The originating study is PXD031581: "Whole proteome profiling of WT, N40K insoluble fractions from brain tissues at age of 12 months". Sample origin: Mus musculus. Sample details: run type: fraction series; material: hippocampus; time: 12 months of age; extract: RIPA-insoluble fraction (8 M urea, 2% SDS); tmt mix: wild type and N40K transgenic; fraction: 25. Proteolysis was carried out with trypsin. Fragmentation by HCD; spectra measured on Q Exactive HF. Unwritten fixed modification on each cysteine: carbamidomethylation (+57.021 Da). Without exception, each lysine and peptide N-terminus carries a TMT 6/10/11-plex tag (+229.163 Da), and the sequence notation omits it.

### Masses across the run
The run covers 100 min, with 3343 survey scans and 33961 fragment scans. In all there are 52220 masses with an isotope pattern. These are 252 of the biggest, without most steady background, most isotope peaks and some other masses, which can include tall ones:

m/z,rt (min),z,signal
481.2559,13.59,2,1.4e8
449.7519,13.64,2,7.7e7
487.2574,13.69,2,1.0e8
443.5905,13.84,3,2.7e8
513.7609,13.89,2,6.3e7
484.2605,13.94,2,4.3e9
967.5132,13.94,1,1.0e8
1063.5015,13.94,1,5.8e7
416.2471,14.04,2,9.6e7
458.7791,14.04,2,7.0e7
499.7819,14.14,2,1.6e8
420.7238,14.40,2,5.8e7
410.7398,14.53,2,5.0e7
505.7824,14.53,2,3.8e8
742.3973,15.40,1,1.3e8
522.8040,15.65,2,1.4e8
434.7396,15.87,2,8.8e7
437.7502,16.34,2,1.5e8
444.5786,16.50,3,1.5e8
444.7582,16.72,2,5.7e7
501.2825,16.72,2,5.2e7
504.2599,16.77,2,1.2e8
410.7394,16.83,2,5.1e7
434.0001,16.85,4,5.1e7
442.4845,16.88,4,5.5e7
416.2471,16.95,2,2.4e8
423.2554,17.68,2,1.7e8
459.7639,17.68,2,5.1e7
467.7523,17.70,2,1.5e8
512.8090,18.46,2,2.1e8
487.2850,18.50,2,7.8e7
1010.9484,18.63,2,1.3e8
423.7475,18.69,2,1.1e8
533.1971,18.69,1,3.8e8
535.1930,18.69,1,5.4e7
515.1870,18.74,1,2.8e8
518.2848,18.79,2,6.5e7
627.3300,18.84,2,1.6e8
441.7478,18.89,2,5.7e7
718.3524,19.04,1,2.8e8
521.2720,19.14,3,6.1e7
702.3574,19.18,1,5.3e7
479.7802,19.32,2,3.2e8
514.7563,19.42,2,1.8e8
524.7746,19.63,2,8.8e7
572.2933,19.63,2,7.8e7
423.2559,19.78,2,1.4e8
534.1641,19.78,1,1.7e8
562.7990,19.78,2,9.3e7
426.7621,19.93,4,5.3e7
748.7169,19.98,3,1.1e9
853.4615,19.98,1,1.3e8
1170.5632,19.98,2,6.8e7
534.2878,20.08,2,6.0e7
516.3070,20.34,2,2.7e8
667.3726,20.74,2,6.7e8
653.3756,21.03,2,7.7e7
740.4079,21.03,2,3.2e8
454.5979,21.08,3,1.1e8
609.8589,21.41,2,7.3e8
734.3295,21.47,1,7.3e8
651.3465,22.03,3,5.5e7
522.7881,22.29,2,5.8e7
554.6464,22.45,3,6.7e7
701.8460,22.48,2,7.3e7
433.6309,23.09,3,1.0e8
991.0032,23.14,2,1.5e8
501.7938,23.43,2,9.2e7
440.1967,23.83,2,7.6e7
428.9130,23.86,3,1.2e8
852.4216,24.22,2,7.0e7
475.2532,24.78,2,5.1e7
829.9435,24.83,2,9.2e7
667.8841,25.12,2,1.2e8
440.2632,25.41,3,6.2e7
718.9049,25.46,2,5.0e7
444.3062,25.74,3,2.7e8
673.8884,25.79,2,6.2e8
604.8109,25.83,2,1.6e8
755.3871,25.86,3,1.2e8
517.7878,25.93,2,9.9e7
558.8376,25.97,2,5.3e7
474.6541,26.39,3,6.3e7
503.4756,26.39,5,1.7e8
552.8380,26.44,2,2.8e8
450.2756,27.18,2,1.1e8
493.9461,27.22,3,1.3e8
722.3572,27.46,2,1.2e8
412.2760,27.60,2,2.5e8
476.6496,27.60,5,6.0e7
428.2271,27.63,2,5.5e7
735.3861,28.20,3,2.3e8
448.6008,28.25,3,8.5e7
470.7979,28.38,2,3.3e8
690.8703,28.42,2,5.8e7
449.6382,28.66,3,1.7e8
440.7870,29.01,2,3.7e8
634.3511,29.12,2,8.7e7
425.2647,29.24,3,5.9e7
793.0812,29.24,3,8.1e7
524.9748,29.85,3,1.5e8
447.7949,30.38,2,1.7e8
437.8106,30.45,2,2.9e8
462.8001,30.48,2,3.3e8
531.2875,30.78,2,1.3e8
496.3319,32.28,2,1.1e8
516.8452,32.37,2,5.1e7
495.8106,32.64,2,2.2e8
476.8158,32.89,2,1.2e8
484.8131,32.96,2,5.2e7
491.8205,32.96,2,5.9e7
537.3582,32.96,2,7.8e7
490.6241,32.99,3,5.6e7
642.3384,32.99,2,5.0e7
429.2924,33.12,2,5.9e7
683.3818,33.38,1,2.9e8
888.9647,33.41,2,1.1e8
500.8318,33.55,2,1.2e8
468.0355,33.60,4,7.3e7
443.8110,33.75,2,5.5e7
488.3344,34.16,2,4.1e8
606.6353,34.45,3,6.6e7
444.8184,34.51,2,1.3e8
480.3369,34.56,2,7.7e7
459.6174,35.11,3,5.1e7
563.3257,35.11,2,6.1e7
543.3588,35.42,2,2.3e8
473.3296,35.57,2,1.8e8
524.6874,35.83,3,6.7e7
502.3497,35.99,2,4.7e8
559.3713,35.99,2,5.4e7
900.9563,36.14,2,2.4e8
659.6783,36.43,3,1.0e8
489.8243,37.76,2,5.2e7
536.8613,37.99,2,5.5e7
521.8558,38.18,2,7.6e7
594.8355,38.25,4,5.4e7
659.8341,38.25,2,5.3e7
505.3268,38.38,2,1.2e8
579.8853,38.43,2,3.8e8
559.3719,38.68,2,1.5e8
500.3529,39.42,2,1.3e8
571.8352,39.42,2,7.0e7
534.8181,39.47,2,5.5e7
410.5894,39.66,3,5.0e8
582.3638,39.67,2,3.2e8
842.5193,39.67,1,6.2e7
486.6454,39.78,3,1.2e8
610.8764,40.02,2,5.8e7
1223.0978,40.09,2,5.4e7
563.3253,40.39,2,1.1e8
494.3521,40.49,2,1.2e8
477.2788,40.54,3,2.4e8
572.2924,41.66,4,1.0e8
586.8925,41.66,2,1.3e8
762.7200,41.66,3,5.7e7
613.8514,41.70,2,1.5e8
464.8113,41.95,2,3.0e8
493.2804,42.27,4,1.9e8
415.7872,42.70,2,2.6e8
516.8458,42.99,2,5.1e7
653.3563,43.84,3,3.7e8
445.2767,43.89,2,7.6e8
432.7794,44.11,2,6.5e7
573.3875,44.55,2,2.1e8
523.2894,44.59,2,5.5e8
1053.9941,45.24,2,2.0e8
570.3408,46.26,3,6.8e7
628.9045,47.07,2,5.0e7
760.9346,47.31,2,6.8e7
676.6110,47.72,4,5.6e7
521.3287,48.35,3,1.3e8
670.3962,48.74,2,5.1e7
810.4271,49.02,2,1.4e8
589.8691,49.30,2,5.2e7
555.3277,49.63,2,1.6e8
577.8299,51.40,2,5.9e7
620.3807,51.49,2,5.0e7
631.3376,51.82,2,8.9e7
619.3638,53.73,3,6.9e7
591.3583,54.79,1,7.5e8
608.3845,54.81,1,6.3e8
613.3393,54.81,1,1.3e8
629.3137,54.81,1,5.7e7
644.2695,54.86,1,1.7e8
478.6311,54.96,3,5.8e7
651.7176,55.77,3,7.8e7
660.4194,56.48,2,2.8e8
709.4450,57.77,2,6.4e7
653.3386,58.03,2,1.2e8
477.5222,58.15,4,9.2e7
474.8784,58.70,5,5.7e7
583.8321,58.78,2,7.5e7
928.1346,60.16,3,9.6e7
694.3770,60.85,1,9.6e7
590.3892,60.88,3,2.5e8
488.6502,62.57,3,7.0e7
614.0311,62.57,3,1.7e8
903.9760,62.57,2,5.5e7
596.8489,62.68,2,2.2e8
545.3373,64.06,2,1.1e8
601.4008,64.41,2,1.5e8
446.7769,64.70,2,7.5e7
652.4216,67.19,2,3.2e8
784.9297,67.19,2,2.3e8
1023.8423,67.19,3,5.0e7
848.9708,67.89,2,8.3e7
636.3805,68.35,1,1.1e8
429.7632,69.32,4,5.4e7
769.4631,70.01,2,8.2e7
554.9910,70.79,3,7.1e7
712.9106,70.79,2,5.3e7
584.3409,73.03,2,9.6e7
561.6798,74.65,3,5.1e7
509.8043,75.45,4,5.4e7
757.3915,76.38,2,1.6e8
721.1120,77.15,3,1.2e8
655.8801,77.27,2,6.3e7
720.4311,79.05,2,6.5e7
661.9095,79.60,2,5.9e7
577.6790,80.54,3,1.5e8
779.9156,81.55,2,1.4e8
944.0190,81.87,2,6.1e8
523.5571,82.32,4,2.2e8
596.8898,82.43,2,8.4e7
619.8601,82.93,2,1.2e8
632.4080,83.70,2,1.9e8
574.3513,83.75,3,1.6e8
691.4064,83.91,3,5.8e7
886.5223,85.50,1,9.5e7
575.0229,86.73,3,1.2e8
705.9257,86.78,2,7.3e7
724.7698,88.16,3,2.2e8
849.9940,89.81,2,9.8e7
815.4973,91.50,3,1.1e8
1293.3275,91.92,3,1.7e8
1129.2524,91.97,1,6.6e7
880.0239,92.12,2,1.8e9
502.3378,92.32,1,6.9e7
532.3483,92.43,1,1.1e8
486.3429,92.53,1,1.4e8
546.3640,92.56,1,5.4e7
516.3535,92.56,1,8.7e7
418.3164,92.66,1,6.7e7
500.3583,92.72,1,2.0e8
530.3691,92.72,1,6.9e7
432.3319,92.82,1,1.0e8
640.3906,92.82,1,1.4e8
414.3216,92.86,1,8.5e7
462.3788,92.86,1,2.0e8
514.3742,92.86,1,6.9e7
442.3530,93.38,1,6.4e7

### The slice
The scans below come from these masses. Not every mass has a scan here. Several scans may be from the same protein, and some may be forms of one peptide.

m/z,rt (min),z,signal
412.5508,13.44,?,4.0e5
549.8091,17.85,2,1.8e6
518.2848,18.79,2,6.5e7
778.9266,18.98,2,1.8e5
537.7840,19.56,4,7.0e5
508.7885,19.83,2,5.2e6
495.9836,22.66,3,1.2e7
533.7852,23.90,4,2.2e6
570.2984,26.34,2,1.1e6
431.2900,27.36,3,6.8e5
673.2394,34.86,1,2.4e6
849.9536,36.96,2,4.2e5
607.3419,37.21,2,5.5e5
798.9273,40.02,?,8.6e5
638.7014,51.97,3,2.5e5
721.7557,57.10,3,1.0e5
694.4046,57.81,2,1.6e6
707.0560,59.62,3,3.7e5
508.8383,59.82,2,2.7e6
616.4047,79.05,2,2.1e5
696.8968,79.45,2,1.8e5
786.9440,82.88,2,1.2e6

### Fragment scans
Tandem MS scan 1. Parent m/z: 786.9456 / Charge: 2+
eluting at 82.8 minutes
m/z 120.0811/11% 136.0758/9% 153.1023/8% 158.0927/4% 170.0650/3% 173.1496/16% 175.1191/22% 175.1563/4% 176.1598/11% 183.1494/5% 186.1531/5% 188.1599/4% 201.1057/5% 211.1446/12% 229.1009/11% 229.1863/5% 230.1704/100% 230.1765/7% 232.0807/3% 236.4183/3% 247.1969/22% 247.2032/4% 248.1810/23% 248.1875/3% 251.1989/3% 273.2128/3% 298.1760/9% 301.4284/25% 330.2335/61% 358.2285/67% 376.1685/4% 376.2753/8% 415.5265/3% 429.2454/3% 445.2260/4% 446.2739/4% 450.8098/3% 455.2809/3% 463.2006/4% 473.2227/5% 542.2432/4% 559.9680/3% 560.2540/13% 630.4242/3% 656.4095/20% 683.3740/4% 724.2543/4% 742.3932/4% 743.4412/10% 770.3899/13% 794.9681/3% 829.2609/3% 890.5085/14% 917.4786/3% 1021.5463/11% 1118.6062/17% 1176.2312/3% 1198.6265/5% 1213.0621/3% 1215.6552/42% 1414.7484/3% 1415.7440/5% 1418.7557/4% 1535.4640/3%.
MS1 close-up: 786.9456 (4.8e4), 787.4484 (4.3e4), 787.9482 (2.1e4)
Peaks accounted for: y1+ = 175.1191, y4+ = 446.2739, y6+ = 656.4095, y7+ = 743.4412, y8+ = 890.5085, y9+ = 1021.5463, y10+ = 1118.6062, y11+ = 1215.6552, b1+ = 358.2285, b2+ = 455.2809, b4+ = 683.3740, b6+ = 917.4786, y1-NH3+ = 158.0927, y4-NH3+ = 429.2454, y11-NH3+ = 1198.6265, a1+ = 330.2335, int PL-CO = 183.1494, int PM-CO = 201.1057, int PL = 211.1446, int PM = 229.1009, int SPL = 298.1760, int PMF = 376.1685, int PMFS = 463.2006, int PPMF = 473.2227, int PPMFS = 560.2540, imm(F) = 120.0811, intact tag = 230.1704
Proposed peptide: QPPMFSPLISAR (99%)

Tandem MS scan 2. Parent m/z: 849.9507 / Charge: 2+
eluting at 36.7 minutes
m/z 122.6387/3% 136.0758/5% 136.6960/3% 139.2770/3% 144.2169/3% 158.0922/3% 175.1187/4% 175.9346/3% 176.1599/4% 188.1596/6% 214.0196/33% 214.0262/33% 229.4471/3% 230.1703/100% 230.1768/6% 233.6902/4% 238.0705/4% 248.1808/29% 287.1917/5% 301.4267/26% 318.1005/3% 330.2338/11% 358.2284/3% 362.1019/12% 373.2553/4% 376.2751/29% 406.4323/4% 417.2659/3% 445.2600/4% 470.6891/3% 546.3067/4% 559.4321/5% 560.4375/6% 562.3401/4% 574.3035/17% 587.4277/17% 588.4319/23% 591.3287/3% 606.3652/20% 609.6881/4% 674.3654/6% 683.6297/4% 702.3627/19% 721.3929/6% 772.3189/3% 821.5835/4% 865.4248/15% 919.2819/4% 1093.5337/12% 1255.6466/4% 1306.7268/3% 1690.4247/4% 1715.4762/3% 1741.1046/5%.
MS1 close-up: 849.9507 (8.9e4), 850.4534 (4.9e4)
Peaks accounted for: y1+ = 376.2751, y3+ = 606.3652, y4+ = 721.3929, b1+ = 287.1917, b2+ = 358.2284, b3+ = 445.2600, b4+ = 574.3035, b5+ = 702.3627, b6+ = 865.4248, b8+ = 1093.5337, a2+ = 330.2338, a3+ = 417.2659, a4+ = 546.3067, a5+ = 674.3654, imm(Y) = 136.0758, intact tag = 230.1703
Proposed peptide: GASEQYIDTEK (99%)

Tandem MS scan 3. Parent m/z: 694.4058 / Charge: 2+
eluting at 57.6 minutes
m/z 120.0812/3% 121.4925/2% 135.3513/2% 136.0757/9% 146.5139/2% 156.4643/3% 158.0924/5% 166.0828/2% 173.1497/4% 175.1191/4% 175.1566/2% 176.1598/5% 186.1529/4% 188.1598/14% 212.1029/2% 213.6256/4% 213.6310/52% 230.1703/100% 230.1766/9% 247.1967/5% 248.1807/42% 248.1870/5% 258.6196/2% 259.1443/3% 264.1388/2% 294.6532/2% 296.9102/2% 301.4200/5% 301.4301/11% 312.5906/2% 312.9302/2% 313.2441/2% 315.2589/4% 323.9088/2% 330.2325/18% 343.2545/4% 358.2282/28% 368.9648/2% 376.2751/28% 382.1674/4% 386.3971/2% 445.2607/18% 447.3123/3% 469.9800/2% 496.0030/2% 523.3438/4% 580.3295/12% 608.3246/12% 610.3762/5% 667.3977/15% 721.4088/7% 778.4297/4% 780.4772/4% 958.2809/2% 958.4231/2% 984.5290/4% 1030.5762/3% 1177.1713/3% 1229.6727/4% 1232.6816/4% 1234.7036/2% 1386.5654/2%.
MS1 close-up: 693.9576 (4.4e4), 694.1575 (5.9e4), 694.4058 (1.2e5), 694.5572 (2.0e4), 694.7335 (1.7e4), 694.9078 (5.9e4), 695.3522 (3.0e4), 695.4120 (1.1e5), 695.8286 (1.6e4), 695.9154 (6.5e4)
Peaks accounted for: y1+ = 376.2751, y2+ = 523.3438, y3+ = 610.3762, y4+ = 667.3977, y5+ = 780.4772, y7+ = 1030.5762, b1+ = 358.2282, b2+ = 445.2607, b3+ = 608.3246, b4+ = 721.4088, b5+ = 778.4297, a1+ = 330.2325, a3+ = 580.3295, imm(F) = 120.0812, imm(Y) = 136.0757, intact tag = 230.1703
Proposed peptide: QSYLGSFK (99%)

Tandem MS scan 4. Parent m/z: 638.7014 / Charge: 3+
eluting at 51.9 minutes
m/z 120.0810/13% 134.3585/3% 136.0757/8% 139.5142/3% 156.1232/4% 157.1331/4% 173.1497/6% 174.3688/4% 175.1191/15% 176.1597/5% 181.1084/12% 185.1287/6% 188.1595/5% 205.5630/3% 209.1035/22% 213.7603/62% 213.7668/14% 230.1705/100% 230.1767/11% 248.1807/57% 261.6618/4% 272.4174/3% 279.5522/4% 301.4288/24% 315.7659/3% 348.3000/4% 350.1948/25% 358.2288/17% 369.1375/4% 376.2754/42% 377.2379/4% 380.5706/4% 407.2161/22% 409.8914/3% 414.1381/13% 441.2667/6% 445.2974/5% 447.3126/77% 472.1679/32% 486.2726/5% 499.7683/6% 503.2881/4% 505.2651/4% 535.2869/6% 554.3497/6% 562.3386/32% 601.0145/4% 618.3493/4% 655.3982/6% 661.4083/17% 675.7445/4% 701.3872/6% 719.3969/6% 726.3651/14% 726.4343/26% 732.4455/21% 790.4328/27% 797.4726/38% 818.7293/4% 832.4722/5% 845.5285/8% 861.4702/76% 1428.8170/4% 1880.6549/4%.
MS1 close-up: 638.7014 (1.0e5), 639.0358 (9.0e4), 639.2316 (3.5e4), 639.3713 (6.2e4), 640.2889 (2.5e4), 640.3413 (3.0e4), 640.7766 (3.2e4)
Peaks accounted for: y1+ = 376.2754, y2+ = 447.3126, y3+ = 562.3386, y4+ = 661.4083, y5+ = 732.4455, y6+ = 845.5285, b1+ = 358.2288, b2+ = 505.2651, b3+ = 618.3493, b4+ = 719.3969, b5+ = 790.4328, b6+ = 861.4702, b7++ = 499.7683, b8++ = 535.2869, b2-CH4SO+ = 441.2667, b3-CH4SO+ = 554.3497, b4-CH4SO+ = 655.3982, b4-H2O+ = 701.3872, b5-CH4SO+ = 726.4343, b6-CH4SO+ = 797.4726, intact tag = 230.1705
Proposed peptide: QM[+15.9949]LTAAHALAVDAK (99%)

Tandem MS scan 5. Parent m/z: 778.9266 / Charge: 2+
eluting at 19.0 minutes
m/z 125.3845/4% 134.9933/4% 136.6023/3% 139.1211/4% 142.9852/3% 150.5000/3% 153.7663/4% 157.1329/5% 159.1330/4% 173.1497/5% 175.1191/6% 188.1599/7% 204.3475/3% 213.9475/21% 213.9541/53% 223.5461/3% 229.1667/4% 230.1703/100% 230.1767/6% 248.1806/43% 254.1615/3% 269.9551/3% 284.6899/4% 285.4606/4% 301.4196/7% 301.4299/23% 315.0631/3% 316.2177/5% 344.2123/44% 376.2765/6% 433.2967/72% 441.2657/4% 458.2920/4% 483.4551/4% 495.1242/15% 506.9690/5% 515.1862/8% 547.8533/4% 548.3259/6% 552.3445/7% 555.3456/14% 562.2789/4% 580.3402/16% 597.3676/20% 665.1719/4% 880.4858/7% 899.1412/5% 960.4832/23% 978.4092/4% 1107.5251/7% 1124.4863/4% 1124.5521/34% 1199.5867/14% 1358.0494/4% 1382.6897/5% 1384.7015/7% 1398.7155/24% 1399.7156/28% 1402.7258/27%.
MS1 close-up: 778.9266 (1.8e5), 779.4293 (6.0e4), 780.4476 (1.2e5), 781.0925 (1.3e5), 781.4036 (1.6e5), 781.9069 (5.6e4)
Peaks accounted for: y1+ = 376.2765, y2+ = 433.2967, y3+ = 548.3259, y7+ = 960.4832, b1+ = 344.2123, b2+ = 441.2657, b3+ = 597.3676, b6+ = 880.4858, b8+ = 1124.5521, b3-NH3+ = 580.3402, b8-NH3+ = 1107.5251, a1+ = 316.2177, intact tag = 230.1703
Proposed peptide: NPRPGEEDGK (99%)

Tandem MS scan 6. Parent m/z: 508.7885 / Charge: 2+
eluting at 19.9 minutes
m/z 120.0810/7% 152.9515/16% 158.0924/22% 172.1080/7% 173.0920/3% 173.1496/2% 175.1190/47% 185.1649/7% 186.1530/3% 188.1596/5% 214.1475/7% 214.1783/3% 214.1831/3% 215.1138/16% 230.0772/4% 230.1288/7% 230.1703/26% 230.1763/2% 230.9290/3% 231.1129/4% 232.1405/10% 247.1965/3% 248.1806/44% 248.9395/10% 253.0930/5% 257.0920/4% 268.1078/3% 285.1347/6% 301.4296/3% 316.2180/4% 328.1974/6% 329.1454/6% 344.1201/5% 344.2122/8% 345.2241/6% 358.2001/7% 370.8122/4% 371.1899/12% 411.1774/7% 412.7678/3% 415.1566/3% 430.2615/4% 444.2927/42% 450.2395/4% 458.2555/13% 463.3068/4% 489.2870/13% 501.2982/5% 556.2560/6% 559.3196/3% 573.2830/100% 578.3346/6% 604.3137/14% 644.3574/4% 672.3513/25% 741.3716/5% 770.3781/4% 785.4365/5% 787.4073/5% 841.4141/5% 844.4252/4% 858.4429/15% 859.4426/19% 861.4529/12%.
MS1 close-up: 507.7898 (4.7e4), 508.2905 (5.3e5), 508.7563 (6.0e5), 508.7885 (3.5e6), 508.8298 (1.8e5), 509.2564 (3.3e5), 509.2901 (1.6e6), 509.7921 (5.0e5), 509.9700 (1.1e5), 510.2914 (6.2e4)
Peaks accounted for: y1+ = 175.1190, y2+ = 232.1405, y3+ = 345.2241, y4+ = 444.2927, y5+ = 559.3196, b1+ = 344.2122, b2+ = 458.2555, b3+ = 573.2830, b4+ = 672.3513, b5+ = 785.4365, y1-NH3+ = 158.0924, y2-NH3+ = 215.1138, y3-NH3+ = 328.1974, b3-NH3+ = 556.2560, a1+ = 316.2180, a2+ = 430.2615, a4+ = 644.3574, int ND = 230.0772, int NDV = 329.1454, intact tag = 230.1703
Proposed peptide: NNDVIGR (99%)

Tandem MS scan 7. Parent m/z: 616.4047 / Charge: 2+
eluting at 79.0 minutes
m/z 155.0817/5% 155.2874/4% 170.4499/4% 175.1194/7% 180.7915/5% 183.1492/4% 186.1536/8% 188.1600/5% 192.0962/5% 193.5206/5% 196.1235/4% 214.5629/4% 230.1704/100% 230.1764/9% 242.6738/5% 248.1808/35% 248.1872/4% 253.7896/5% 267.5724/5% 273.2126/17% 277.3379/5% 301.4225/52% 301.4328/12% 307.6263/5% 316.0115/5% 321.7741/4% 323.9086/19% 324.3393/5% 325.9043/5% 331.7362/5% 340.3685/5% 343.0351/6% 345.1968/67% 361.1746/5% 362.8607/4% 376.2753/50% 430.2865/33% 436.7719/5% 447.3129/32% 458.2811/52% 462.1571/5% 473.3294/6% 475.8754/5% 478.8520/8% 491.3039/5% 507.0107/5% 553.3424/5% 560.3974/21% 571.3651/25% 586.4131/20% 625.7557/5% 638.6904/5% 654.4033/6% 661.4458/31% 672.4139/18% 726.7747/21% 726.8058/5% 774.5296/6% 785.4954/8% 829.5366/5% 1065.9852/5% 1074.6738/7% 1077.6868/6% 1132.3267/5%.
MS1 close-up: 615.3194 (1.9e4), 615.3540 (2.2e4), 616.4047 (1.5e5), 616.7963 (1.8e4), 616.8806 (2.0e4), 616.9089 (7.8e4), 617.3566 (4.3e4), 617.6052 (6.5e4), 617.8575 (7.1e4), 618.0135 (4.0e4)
Peaks accounted for: y1+ = 376.2753, y2+ = 447.3129, y3+ = 560.3974, y4+ = 661.4458, y5+ = 774.5296, b1+ = 345.1968, b2+ = 458.2811, b3+ = 571.3651, b4+ = 672.4139, b5+ = 785.4954, b4-H2O+ = 654.4033, a2+ = 430.2865, intact tag = 230.1704
Proposed peptide: DLLTLAK (99%)

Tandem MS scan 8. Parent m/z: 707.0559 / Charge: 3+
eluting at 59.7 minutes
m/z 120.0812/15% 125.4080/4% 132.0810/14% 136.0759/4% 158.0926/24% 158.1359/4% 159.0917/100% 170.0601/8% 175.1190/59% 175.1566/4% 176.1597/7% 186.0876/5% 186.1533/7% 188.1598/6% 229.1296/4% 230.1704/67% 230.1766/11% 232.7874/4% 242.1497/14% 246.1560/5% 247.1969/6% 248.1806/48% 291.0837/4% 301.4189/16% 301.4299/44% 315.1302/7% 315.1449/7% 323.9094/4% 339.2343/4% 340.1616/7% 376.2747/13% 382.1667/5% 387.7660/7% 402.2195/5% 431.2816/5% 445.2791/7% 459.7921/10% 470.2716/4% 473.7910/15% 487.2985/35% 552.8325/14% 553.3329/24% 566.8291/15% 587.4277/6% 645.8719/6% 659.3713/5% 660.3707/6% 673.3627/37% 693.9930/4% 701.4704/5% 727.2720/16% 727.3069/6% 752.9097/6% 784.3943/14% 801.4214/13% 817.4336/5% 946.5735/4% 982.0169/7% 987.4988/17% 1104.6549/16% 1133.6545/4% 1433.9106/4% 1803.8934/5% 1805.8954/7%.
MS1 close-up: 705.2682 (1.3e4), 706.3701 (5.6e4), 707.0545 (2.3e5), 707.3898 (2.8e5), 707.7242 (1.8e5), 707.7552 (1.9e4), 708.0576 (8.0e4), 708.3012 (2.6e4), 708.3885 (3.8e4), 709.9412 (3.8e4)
Peaks accounted for: y1+ = 175.1190, y2+ = 246.1560, y4+ = 487.2985, y6+ = 673.3627, y7+ = 801.4214, y8+ = 987.4988, b1+ = 587.4277, b2+ = 701.4704, b4++ = 445.2791, b5+ = 946.5735, b5++ = 473.7910, b6++ = 566.8291, y1-NH3+ = 158.0926, y2-NH3+ = 229.1296, y4-NH3+ = 470.2716, y7-NH3+ = 784.3943, int QG = 186.0876, int LQ = 242.1497, int QGE = 315.1302, int WQ = 315.1449, imm(W) = 159.0917, intact tag = 230.1704
Proposed peptide: KNTSGWWQGELQAR (99%)

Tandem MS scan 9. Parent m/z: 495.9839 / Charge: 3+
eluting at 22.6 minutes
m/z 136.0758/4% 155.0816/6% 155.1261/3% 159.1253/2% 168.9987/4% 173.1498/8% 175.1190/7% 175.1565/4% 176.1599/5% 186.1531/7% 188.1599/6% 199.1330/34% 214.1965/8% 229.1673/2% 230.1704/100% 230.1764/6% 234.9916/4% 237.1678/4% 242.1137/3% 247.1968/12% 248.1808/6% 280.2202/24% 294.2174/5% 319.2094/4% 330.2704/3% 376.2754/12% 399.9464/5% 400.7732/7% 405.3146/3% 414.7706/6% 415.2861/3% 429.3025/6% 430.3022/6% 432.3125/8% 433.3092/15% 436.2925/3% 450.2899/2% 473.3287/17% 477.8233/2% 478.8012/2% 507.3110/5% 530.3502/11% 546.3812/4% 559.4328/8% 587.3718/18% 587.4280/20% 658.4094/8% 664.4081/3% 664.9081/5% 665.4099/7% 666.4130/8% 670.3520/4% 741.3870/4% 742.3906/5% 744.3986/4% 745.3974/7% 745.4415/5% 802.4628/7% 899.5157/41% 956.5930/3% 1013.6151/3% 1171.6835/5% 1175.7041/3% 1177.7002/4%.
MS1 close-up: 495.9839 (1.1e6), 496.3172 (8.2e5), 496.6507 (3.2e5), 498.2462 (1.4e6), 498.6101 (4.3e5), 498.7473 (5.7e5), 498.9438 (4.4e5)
Peaks accounted for: y1+ = 376.2754, y2+ = 473.3287, y2++ = 237.1678, y3+ = 530.3502, y4+ = 587.3718, y5+ = 658.4094, y6+ = 745.4415, y7+ = 802.4628, y8+ = 899.5157, b1+ = 587.4280, b1++ = 294.2174, b4++ = 414.7706, b5++ = 450.2899, b6+ = 956.5930, b6++ = 478.8012, b7+ = 1013.6151, b7++ = 507.3110, a1+ = 559.4328, int PGS = 242.1137, intact tag = 230.1704
Proposed peptide: KPGSAGGPK (99%)

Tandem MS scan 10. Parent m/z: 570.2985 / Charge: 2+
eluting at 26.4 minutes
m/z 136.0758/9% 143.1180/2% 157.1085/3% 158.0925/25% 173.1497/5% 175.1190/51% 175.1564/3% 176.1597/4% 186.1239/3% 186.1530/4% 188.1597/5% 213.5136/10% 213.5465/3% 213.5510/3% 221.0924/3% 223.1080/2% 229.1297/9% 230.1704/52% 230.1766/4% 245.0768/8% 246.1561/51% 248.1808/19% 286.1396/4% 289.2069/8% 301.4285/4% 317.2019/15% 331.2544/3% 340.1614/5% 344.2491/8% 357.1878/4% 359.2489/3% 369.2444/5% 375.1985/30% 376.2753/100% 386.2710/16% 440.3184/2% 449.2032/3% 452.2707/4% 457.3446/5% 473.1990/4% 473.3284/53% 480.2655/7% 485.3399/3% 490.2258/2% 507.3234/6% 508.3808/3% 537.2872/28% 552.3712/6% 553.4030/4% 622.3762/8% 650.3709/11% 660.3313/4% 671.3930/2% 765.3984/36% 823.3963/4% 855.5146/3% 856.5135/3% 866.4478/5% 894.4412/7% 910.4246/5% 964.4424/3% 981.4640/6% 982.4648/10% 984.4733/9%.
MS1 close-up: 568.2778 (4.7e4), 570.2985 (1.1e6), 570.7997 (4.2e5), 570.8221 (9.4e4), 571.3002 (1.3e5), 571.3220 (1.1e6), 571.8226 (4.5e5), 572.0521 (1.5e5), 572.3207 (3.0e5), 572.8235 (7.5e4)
Peaks accounted for: y1+ = 175.1190, y2+ = 246.1561, y3+ = 375.1985, y4+ = 490.2258, y6+ = 660.3313, y7+ = 823.3963, b1+ = 317.2019, b2+ = 480.2655, b3+ = 537.2872, b4+ = 650.3709, b5+ = 765.3984, b6+ = 894.4412, y1-H2O+ = 157.1085, y1-NH3+ = 158.0925, y2-NH3+ = 229.1297, y3-H2O+ = 357.1878, y4-NH3+ = 473.1990, a1+ = 289.2069, a2+ = 452.2707, a4+ = 622.3762, a6+ = 866.4478, int YG = 221.0924, int DE = 245.0768, int GID = 286.1396, int YGID = 449.2032, imm(Y) = 136.0758, intact tag = 230.1704
Proposed peptide: SYGIDEAR (99%)

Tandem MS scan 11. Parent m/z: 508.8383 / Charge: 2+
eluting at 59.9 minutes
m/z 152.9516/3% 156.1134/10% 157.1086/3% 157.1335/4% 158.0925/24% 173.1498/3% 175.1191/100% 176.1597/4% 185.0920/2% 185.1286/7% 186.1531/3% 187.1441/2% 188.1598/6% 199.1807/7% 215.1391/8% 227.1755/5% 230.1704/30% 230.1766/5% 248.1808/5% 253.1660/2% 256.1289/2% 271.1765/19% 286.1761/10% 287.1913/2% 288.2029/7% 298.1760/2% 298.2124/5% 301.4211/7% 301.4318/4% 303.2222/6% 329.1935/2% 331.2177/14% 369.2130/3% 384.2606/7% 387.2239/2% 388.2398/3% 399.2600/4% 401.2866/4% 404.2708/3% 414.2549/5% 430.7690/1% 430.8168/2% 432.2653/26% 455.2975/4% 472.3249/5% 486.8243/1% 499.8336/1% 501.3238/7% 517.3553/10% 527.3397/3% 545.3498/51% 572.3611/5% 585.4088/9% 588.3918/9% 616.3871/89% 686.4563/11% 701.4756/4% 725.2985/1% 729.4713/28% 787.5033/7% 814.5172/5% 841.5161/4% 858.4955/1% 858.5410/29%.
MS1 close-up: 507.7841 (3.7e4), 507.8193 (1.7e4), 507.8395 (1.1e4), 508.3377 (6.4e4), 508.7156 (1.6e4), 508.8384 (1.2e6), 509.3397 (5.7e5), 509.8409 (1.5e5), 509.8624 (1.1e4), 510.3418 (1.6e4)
Peaks accounted for: y1+ = 175.1191, y2+ = 288.2029, y3+ = 401.2866, y4+ = 472.3249, y5+ = 585.4088, y6+ = 686.4563, b1+ = 331.2177, b2+ = 432.2653, b3+ = 545.3498, b4+ = 616.3871, b5+ = 729.4713, y1-H2O+ = 157.1086, y1-NH3+ = 158.0925, y2-NH3+ = 271.1765, y3-NH3+ = 384.2606, y4-NH3+ = 455.2975, b2-H2O+ = 414.2549, b3-H2O+ = 527.3397, a1+ = 303.2222, a2+ = 404.2708, a3+ = 517.3553, a4+ = 588.3918, a5+ = 701.4756, parent-H2O++ = 499.8336, int LA-CO = 157.1335, int LA = 185.1286, int TL-CO = 187.1441, int LL-CO = 199.1807, int TL = 215.1391, int LL = 227.1755, int TLA = 286.1761, int LAL = 298.2124, int TLAL = 399.2600, intact tag = 230.1704
Proposed peptide: TTLALLR (99%)

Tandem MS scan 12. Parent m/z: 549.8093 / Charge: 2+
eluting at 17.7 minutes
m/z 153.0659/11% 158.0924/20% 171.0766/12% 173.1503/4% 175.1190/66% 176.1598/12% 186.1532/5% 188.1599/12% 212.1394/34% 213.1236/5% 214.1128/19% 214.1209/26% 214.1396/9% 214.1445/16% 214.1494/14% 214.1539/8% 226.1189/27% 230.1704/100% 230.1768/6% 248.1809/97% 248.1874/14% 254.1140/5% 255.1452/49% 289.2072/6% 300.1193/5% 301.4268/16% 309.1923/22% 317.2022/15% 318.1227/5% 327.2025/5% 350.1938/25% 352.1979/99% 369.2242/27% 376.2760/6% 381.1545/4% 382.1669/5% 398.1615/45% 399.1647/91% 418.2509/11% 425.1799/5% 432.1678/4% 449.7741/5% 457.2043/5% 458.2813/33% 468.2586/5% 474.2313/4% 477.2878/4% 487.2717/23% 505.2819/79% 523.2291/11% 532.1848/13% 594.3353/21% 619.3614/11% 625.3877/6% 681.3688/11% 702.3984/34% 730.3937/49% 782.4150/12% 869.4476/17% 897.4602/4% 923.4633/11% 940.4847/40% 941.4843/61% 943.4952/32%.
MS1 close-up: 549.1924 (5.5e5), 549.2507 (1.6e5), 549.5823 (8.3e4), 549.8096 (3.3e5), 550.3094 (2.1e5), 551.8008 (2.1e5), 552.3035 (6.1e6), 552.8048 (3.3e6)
Peaks accounted for: y1+ = 175.1190, y3+ = 369.2242, y5+ = 594.3353, y6+ = 681.3688, y7+ = 782.4150, b1+ = 317.2022, b2+ = 418.2509, b3+ = 505.2819, b5+ = 730.3937, y1-NH3+ = 158.0924, y2-NH3+ = 255.1452, y3-NH3+ = 352.1979, b3-H2O+ = 487.2717, a1+ = 289.2072, a3+ = 477.2878, a5+ = 702.3984, intact tag = 230.1704
Proposed peptide: STSPQPPR (99%)

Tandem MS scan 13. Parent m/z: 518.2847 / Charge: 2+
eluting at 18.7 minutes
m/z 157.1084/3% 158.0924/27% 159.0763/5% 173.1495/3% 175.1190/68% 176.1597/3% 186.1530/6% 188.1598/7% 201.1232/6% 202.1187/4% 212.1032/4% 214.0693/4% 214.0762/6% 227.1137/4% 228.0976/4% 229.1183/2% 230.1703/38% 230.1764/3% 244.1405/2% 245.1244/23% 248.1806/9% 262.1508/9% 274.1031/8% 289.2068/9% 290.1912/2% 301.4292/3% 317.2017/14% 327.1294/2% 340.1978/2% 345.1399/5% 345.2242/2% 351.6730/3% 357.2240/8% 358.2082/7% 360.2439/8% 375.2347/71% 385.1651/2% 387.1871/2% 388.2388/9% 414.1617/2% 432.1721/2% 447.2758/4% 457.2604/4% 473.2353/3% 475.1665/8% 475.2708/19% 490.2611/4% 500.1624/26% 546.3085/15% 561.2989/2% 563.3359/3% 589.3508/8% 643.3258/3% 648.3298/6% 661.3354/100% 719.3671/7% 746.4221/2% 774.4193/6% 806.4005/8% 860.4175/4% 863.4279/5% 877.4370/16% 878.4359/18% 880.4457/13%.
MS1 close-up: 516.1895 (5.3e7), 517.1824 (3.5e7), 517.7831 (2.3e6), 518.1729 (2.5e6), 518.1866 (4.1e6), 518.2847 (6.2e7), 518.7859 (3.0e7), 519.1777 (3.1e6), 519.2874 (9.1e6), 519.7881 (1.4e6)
Peaks accounted for: y1+ = 175.1190, y2+ = 262.1508, y3+ = 375.2347, y4+ = 490.2611, y5+ = 561.2989, y6+ = 648.3298, y7+ = 719.3671, b1+ = 317.2017, b2+ = 388.2388, b3+ = 475.2708, b4+ = 546.3085, b5+ = 661.3354, b6+ = 774.4193, y1-H2O+ = 157.1084, y1-NH3+ = 158.0924, y2-H2O+ = 244.1405, y2-NH3+ = 245.1244, y3-H2O+ = 357.2240, y3-NH3+ = 358.2082, y4-NH3+ = 473.2353, y7-NH3++ = 351.6730, b3-H2O+ = 457.2604, b5-H2O+ = 643.3258, a1+ = 289.2068, a2+ = 360.2439, a3+ = 447.2758, a6+ = 746.4221, int AS = 159.0763, int LS = 201.1232, int DL = 229.1183, int SAD = 274.1031, int ASAD = 345.1399, int SADL = 387.1871, intact tag = 230.1703
Proposed peptide: SASADLSR (99%)

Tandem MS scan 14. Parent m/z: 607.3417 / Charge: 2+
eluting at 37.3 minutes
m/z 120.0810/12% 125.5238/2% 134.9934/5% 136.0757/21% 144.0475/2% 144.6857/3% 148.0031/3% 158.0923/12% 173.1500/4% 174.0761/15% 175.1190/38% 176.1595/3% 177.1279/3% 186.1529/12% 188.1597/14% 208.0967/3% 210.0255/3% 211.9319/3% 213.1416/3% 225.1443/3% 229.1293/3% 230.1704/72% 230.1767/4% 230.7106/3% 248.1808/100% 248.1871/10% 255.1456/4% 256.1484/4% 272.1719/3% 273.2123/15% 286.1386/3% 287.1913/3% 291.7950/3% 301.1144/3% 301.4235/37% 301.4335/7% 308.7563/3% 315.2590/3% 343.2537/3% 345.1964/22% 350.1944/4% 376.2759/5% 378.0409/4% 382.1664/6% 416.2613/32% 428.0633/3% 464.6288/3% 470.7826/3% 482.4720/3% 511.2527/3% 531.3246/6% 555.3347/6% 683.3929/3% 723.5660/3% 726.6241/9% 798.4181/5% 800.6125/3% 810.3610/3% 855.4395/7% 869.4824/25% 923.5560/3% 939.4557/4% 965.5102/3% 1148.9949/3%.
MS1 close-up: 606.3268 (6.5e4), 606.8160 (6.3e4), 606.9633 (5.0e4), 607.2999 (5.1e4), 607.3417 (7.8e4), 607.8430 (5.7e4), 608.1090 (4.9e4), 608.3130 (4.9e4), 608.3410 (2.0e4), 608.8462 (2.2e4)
Peaks accounted for: y1+ = 175.1190, y4+ = 416.2613, y8+ = 869.4824, b1+ = 345.1964, b3+ = 555.3347, b4+ = 683.3929, b5+ = 798.4181, b6+ = 855.4395, y1-NH3+ = 158.0923, y2-NH3+ = 229.1293, int DGL = 286.1386, int QDG = 301.1144, int PIQDG = 511.2527, intact tag = 230.1704
Proposed peptide: DPIQDGLAR (98%)

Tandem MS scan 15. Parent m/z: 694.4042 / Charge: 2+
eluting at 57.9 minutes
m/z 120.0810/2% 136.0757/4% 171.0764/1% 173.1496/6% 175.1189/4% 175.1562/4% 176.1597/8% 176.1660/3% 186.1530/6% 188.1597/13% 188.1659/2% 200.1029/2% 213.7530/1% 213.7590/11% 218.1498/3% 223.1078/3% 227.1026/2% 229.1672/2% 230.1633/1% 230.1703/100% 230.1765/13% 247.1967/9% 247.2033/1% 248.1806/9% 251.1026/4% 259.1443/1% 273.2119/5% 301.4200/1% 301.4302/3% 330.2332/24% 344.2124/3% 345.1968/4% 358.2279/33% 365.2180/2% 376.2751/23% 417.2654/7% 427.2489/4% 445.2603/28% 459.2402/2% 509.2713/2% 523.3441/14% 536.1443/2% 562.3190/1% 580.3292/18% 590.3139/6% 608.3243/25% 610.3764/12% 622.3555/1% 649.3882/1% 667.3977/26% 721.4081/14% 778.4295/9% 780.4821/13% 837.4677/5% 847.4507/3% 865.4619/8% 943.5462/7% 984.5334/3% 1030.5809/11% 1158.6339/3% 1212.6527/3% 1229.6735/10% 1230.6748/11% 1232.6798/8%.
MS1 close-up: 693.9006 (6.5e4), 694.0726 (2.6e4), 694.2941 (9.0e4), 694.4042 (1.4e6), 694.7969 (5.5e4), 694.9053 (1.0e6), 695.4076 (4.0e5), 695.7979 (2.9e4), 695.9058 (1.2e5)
Same precursor as scan 3 and at about the same time. Shared peaks include scan 3's b4+, b5+, y1+, y2+, y3+, y4+, y5+ and y7+.
Peaks accounted for: y1+ = 376.2751, y2+ = 523.3441, y3+ = 610.3764, y4+ = 667.3977, y5+ = 780.4821, y6+ = 943.5462, y7+ = 1030.5809, b1+ = 358.2279, b2+ = 445.2603, b3+ = 608.3243, b4+ = 721.4081, b5+ = 778.4295, b6+ = 865.4619, y4-H2O+ = 649.3882, b2-H2O+ = 427.2489, b3-H2O+ = 590.3139, b6-H2O+ = 847.4507, a1+ = 330.2332, a2+ = 417.2654, a3+ = 580.3292, a6+ = 837.4677, int SY-CO = 223.1078, int SY = 251.1026, imm(F) = 120.0810, imm(Y) = 136.0757, intact tag = 230.1703
Proposed peptide: QSYLGSFK (99%)

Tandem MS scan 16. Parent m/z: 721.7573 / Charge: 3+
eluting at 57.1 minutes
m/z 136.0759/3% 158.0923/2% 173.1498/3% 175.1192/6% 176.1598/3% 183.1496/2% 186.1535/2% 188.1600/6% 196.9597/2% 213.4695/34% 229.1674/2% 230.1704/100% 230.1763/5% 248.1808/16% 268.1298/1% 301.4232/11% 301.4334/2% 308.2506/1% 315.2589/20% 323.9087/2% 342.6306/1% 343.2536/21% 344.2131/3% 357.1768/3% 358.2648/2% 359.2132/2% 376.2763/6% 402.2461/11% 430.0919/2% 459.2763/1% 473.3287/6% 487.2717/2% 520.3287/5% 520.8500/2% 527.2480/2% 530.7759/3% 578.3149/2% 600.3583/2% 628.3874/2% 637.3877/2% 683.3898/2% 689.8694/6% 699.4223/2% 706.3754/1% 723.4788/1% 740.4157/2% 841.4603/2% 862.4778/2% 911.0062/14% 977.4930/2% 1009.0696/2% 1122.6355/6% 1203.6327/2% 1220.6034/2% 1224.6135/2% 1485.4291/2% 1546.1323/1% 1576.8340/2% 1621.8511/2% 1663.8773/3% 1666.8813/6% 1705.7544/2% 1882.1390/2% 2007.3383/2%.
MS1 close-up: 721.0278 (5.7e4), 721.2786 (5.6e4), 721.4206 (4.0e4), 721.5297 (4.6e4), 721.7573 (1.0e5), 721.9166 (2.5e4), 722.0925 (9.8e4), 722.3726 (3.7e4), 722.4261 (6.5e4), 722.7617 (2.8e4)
Peaks accounted for: y1+ = 376.2763, y3+ = 520.3287, y4+ = 683.3898, y5+ = 740.4157, y6+ = 841.4603, y9+ = 1122.6355, y15++ = 862.4778, y16++ = 911.0062, b1+ = 343.2536, b4+ = 628.3874, b5+ = 699.4223, y1-H2O+ = 358.2648, a1+ = 315.2589, int PSTA = 357.1768, imm(Y) = 136.0759, intact tag = 230.1704
Proposed peptide: IPSTAVSRPIATGYGSK (99%)

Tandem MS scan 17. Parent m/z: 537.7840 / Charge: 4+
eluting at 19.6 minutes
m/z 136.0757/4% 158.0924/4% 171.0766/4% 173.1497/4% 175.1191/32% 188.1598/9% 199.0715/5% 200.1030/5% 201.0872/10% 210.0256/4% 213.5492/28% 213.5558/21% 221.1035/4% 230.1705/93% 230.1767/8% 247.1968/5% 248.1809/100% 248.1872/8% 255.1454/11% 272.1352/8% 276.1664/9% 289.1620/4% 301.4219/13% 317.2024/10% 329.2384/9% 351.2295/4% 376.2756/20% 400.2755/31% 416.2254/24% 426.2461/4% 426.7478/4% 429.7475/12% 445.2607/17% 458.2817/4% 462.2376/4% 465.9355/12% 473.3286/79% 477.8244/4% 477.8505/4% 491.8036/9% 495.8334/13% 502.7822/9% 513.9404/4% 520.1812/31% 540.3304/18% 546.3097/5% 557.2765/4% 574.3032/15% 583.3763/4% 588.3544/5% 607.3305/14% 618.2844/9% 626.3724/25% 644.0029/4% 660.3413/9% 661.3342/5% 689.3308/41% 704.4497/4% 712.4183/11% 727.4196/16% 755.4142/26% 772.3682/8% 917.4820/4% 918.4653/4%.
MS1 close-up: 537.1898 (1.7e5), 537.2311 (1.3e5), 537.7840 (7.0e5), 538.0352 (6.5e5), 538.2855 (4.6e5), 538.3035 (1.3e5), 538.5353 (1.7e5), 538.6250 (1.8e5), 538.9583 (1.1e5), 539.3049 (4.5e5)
Peaks accounted for: y1+ = 376.2756, y2+ = 473.3286, y3+ = 588.3544, b1+ = 317.2024, b2+ = 445.2607, b3+ = 574.3032, b4+ = 689.3308, y6-NH3++ = 491.8036, y7-NH3++ = 540.3304, b3-NH3+ = 557.2765, b11-NH3++ = 772.3682, a3+ = 546.3097, a4+ = 661.3342, intact tag = 230.1705
Proposed peptide: SQEDM[+15.9949]SEPVRRDPK (99%)

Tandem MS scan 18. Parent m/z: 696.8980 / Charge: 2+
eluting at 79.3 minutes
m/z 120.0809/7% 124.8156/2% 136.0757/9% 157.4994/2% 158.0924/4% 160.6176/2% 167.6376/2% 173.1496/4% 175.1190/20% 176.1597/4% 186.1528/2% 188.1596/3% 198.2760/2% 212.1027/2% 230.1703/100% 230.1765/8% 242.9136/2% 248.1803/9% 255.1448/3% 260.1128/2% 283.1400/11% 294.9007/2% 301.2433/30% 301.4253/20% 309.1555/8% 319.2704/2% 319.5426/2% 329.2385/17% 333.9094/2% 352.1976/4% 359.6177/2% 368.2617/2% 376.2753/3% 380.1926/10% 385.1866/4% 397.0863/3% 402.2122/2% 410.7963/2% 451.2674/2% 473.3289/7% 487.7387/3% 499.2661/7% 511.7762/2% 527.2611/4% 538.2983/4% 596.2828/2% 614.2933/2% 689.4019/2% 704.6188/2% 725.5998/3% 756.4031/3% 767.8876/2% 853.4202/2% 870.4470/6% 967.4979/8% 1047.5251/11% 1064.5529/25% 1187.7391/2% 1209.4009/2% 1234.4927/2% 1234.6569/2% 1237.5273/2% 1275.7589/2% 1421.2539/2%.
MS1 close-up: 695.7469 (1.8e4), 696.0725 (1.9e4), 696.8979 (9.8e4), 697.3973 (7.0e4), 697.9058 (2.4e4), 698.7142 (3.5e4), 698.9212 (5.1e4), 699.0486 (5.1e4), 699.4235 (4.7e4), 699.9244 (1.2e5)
Peaks accounted for: y1+ = 175.1190, y3+ = 451.2674, y4+ = 538.2983, y6+ = 756.4031, y7+ = 870.4470, y8+ = 967.4979, y9+ = 1064.5529, b1+ = 329.2385, y1-NH3+ = 158.0924, y7-NH3+ = 853.4202, y9-NH3+ = 1047.5251, a1+ = 301.2433, int PNA = 283.1400, int PPN = 309.1555, int PPNA = 380.1926, int PPNAF = 527.2611, int PPNAFS = 614.2933, imm(F) = 120.0809, imm(Y) = 136.0757, intact tag = 230.1703
Proposed peptide: VPPNAFSYLR (99%)

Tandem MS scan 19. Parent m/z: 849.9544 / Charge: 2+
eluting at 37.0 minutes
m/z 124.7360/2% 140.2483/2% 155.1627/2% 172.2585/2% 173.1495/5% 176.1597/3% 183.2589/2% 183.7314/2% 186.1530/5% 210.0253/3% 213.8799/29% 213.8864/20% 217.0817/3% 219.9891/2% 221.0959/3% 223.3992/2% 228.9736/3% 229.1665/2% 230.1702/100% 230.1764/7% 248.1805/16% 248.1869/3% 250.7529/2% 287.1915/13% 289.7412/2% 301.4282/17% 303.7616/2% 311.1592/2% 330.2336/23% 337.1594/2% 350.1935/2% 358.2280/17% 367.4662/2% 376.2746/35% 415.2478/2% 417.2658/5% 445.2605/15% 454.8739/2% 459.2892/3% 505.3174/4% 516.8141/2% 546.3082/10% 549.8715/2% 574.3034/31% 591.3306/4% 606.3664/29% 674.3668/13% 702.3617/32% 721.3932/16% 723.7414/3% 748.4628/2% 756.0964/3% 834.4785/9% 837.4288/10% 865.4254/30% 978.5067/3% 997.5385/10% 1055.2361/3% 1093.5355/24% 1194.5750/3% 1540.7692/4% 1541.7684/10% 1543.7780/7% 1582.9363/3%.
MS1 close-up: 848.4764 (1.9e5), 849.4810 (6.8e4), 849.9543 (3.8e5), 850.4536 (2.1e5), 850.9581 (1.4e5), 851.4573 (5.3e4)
Same precursor as scan 2 and at about the same time. Recurring here: that scan's b3+, b4+, b5+, b6+, b8+, y1+, y3+ and y4+.
Peaks accounted for: y1+ = 376.2746, y2+ = 505.3174, y3+ = 606.3664, y4+ = 721.3932, y5+ = 834.4785, y6+ = 997.5385, b1+ = 287.1915, b2+ = 358.2280, b3+ = 445.2605, b4+ = 574.3034, b5+ = 702.3617, b6+ = 865.4254, b7+ = 978.5067, b8+ = 1093.5355, b9+ = 1194.5750, a2+ = 330.2336, a3+ = 417.2658, a4+ = 546.3082, a5+ = 674.3668, a6+ = 837.4288, int SE = 217.0817, intact tag = 230.1702
Proposed peptide: GASEQYIDTEK (99%)

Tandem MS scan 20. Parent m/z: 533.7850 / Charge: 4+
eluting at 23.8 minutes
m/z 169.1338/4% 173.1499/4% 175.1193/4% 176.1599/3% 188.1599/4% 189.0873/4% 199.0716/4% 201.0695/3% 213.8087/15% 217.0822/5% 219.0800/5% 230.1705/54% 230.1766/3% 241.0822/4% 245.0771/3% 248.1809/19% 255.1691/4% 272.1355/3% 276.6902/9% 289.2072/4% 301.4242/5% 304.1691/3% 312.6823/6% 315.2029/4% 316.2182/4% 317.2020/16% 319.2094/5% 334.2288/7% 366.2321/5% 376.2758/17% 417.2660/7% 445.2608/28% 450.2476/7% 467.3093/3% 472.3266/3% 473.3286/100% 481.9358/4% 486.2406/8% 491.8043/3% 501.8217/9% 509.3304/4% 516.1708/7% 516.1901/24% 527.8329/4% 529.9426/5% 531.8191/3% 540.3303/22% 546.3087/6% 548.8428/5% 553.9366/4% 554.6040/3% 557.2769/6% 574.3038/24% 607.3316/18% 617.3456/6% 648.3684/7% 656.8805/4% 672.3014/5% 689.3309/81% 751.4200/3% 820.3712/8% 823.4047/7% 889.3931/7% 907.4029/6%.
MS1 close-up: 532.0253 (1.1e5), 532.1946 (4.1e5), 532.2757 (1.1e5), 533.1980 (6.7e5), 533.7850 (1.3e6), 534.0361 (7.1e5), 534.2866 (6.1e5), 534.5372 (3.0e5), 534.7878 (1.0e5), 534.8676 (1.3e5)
Relative to scan 17, the neutral mass is about 16.00 Da lighter. The peaks in common include that scan's b1+, b2+, b3+, b4+, y1+ and y2+.
Peaks accounted for: y1+ = 376.2758, y2+ = 473.3286, y7++ = 548.8428, y7+++ = 366.2321, y9++ = 656.8805, y10+++ = 481.9358, b1+ = 317.2020, b2+ = 445.2608, b3+ = 574.3038, b4+ = 689.3309, b5+ = 820.3712, b6+ = 907.4029, b12+++ = 553.9366, y6-NH3++ = 491.8043, y7-NH3++ = 540.3303, y9-NH3++ = 648.3684, b3-NH3+ = 557.2769, b4-NH3+ = 672.3014, b6-H2O+ = 889.3931, a1+ = 289.2072, a2+ = 417.2660, a3+ = 546.3087, int SE-CO = 189.0873, int SE-H2O = 199.0716, int MS-H2O = 201.0695, int SE = 217.0822, int MS = 219.0800, int ED = 245.0771, int RD = 272.1355, int PVRR = 509.3304, intact tag = 230.1705
Proposed peptide: SQEDMSEPVRRDPK (99%)

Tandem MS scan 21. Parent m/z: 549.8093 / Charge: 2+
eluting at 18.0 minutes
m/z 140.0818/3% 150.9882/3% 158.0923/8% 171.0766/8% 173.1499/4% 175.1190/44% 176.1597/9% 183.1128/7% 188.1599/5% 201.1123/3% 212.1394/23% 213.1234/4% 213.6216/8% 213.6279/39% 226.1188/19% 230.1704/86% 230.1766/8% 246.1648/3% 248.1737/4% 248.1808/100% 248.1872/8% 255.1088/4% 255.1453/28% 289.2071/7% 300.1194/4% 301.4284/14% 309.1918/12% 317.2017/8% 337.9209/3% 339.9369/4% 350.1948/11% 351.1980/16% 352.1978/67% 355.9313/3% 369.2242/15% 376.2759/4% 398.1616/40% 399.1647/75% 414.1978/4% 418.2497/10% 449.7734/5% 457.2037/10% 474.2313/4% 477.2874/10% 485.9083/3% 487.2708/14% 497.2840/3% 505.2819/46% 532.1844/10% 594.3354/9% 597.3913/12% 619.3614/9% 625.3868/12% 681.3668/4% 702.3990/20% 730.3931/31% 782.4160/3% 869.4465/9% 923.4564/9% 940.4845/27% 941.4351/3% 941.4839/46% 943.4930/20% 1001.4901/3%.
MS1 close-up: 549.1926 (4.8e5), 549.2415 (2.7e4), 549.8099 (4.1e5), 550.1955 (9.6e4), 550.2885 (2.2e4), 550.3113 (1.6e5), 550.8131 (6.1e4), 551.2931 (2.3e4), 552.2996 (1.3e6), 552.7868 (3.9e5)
The same precursor as scan 12 and at about the same time. Recurring here: scan 12's b2+, b3+, b5+, y1+, y3+, y5+, y6+ and y7+.
Peaks accounted for: y1+ = 175.1190, y3+ = 369.2242, y4+ = 497.2840, y5+ = 594.3354, y6+ = 681.3668, y7+ = 782.4160, b1+ = 317.2017, b2+ = 418.2497, b3+ = 505.2819, b5+ = 730.3931, y1-NH3+ = 158.0923, y2-NH3+ = 255.1453, y3-NH3+ = 352.1978, b3-H2O+ = 487.2708, a1+ = 289.2071, a3+ = 477.2874, a5+ = 702.3990, int TSPQ = 414.1978, intact tag = 230.1704
Proposed peptide: STSPQPPR (99%)

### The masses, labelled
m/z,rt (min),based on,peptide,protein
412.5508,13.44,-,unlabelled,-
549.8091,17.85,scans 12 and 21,STSPQPPR,Hivep2
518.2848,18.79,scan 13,SASADLSR,Map4
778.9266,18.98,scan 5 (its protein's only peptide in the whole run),NPRPGEEDGK,Guk1 (rests on one peptide)
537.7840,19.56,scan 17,SQEDM[+15.9949]SEPVRRDPK,Clasp2
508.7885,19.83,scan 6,NNDVIGR,Ptk2
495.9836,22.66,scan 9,KPGSAGGPK,Clasp2
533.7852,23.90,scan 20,SQEDMSEPVRRDPK,Clasp2
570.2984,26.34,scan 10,SYGIDEAR,a variant or close relative of Ptk2
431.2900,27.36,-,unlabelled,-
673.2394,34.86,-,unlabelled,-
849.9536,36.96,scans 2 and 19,GASEQYIDTEK,Itsn2
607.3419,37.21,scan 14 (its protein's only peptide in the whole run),DPIQDGLAR,Slc25a53 (rests on one peptide)
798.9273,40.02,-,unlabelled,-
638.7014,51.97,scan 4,QM[+15.9949]LTAAHALAVDAK,Ptk2
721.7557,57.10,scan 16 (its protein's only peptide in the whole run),IPSTAVSRPIATGYGSK,Ift88 (rests on one peptide)
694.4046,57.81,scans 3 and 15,QSYLGSFK,Hivep2
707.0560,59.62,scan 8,KNTSGWWQGELQAR,Itsn2
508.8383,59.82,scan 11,TTLALLR,Hivep2
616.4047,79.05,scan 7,DLLTLAK,Specc1l
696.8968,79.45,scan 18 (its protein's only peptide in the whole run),VPPNAFSYLR,Flrt3 (rests on one peptide)
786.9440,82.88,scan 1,QPPMFSPLISAR,Itsn2

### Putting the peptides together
- Scans 1, 2, 8 and 19: 3 peptides of Intersectin-2 (Itsn2, Q9Z0R6). These scans cover residues 105-116, 1046-1059 and 1503-1513 of its 1659 residues.
- Scans 3, 11, 12, 15 and 21: 3 peptides of Transcription factor HIVEP2 (Hivep2, Q3UHF7). These scans cover residues 656-663, 1673-1679 and 1919-1926 of its 2430 residues.
- Scans 4, 6 and 10: 3 peptides of Focal adhesion kinase 1 (Ptk2, P34152) or of its close relatives.
- Scans 9, 17 and 20: 2 peptides of CLIP-associating protein 2 (Clasp2, Q8BRT1). These scans cover residues 50-58 and 947-960 of its 1286 residues.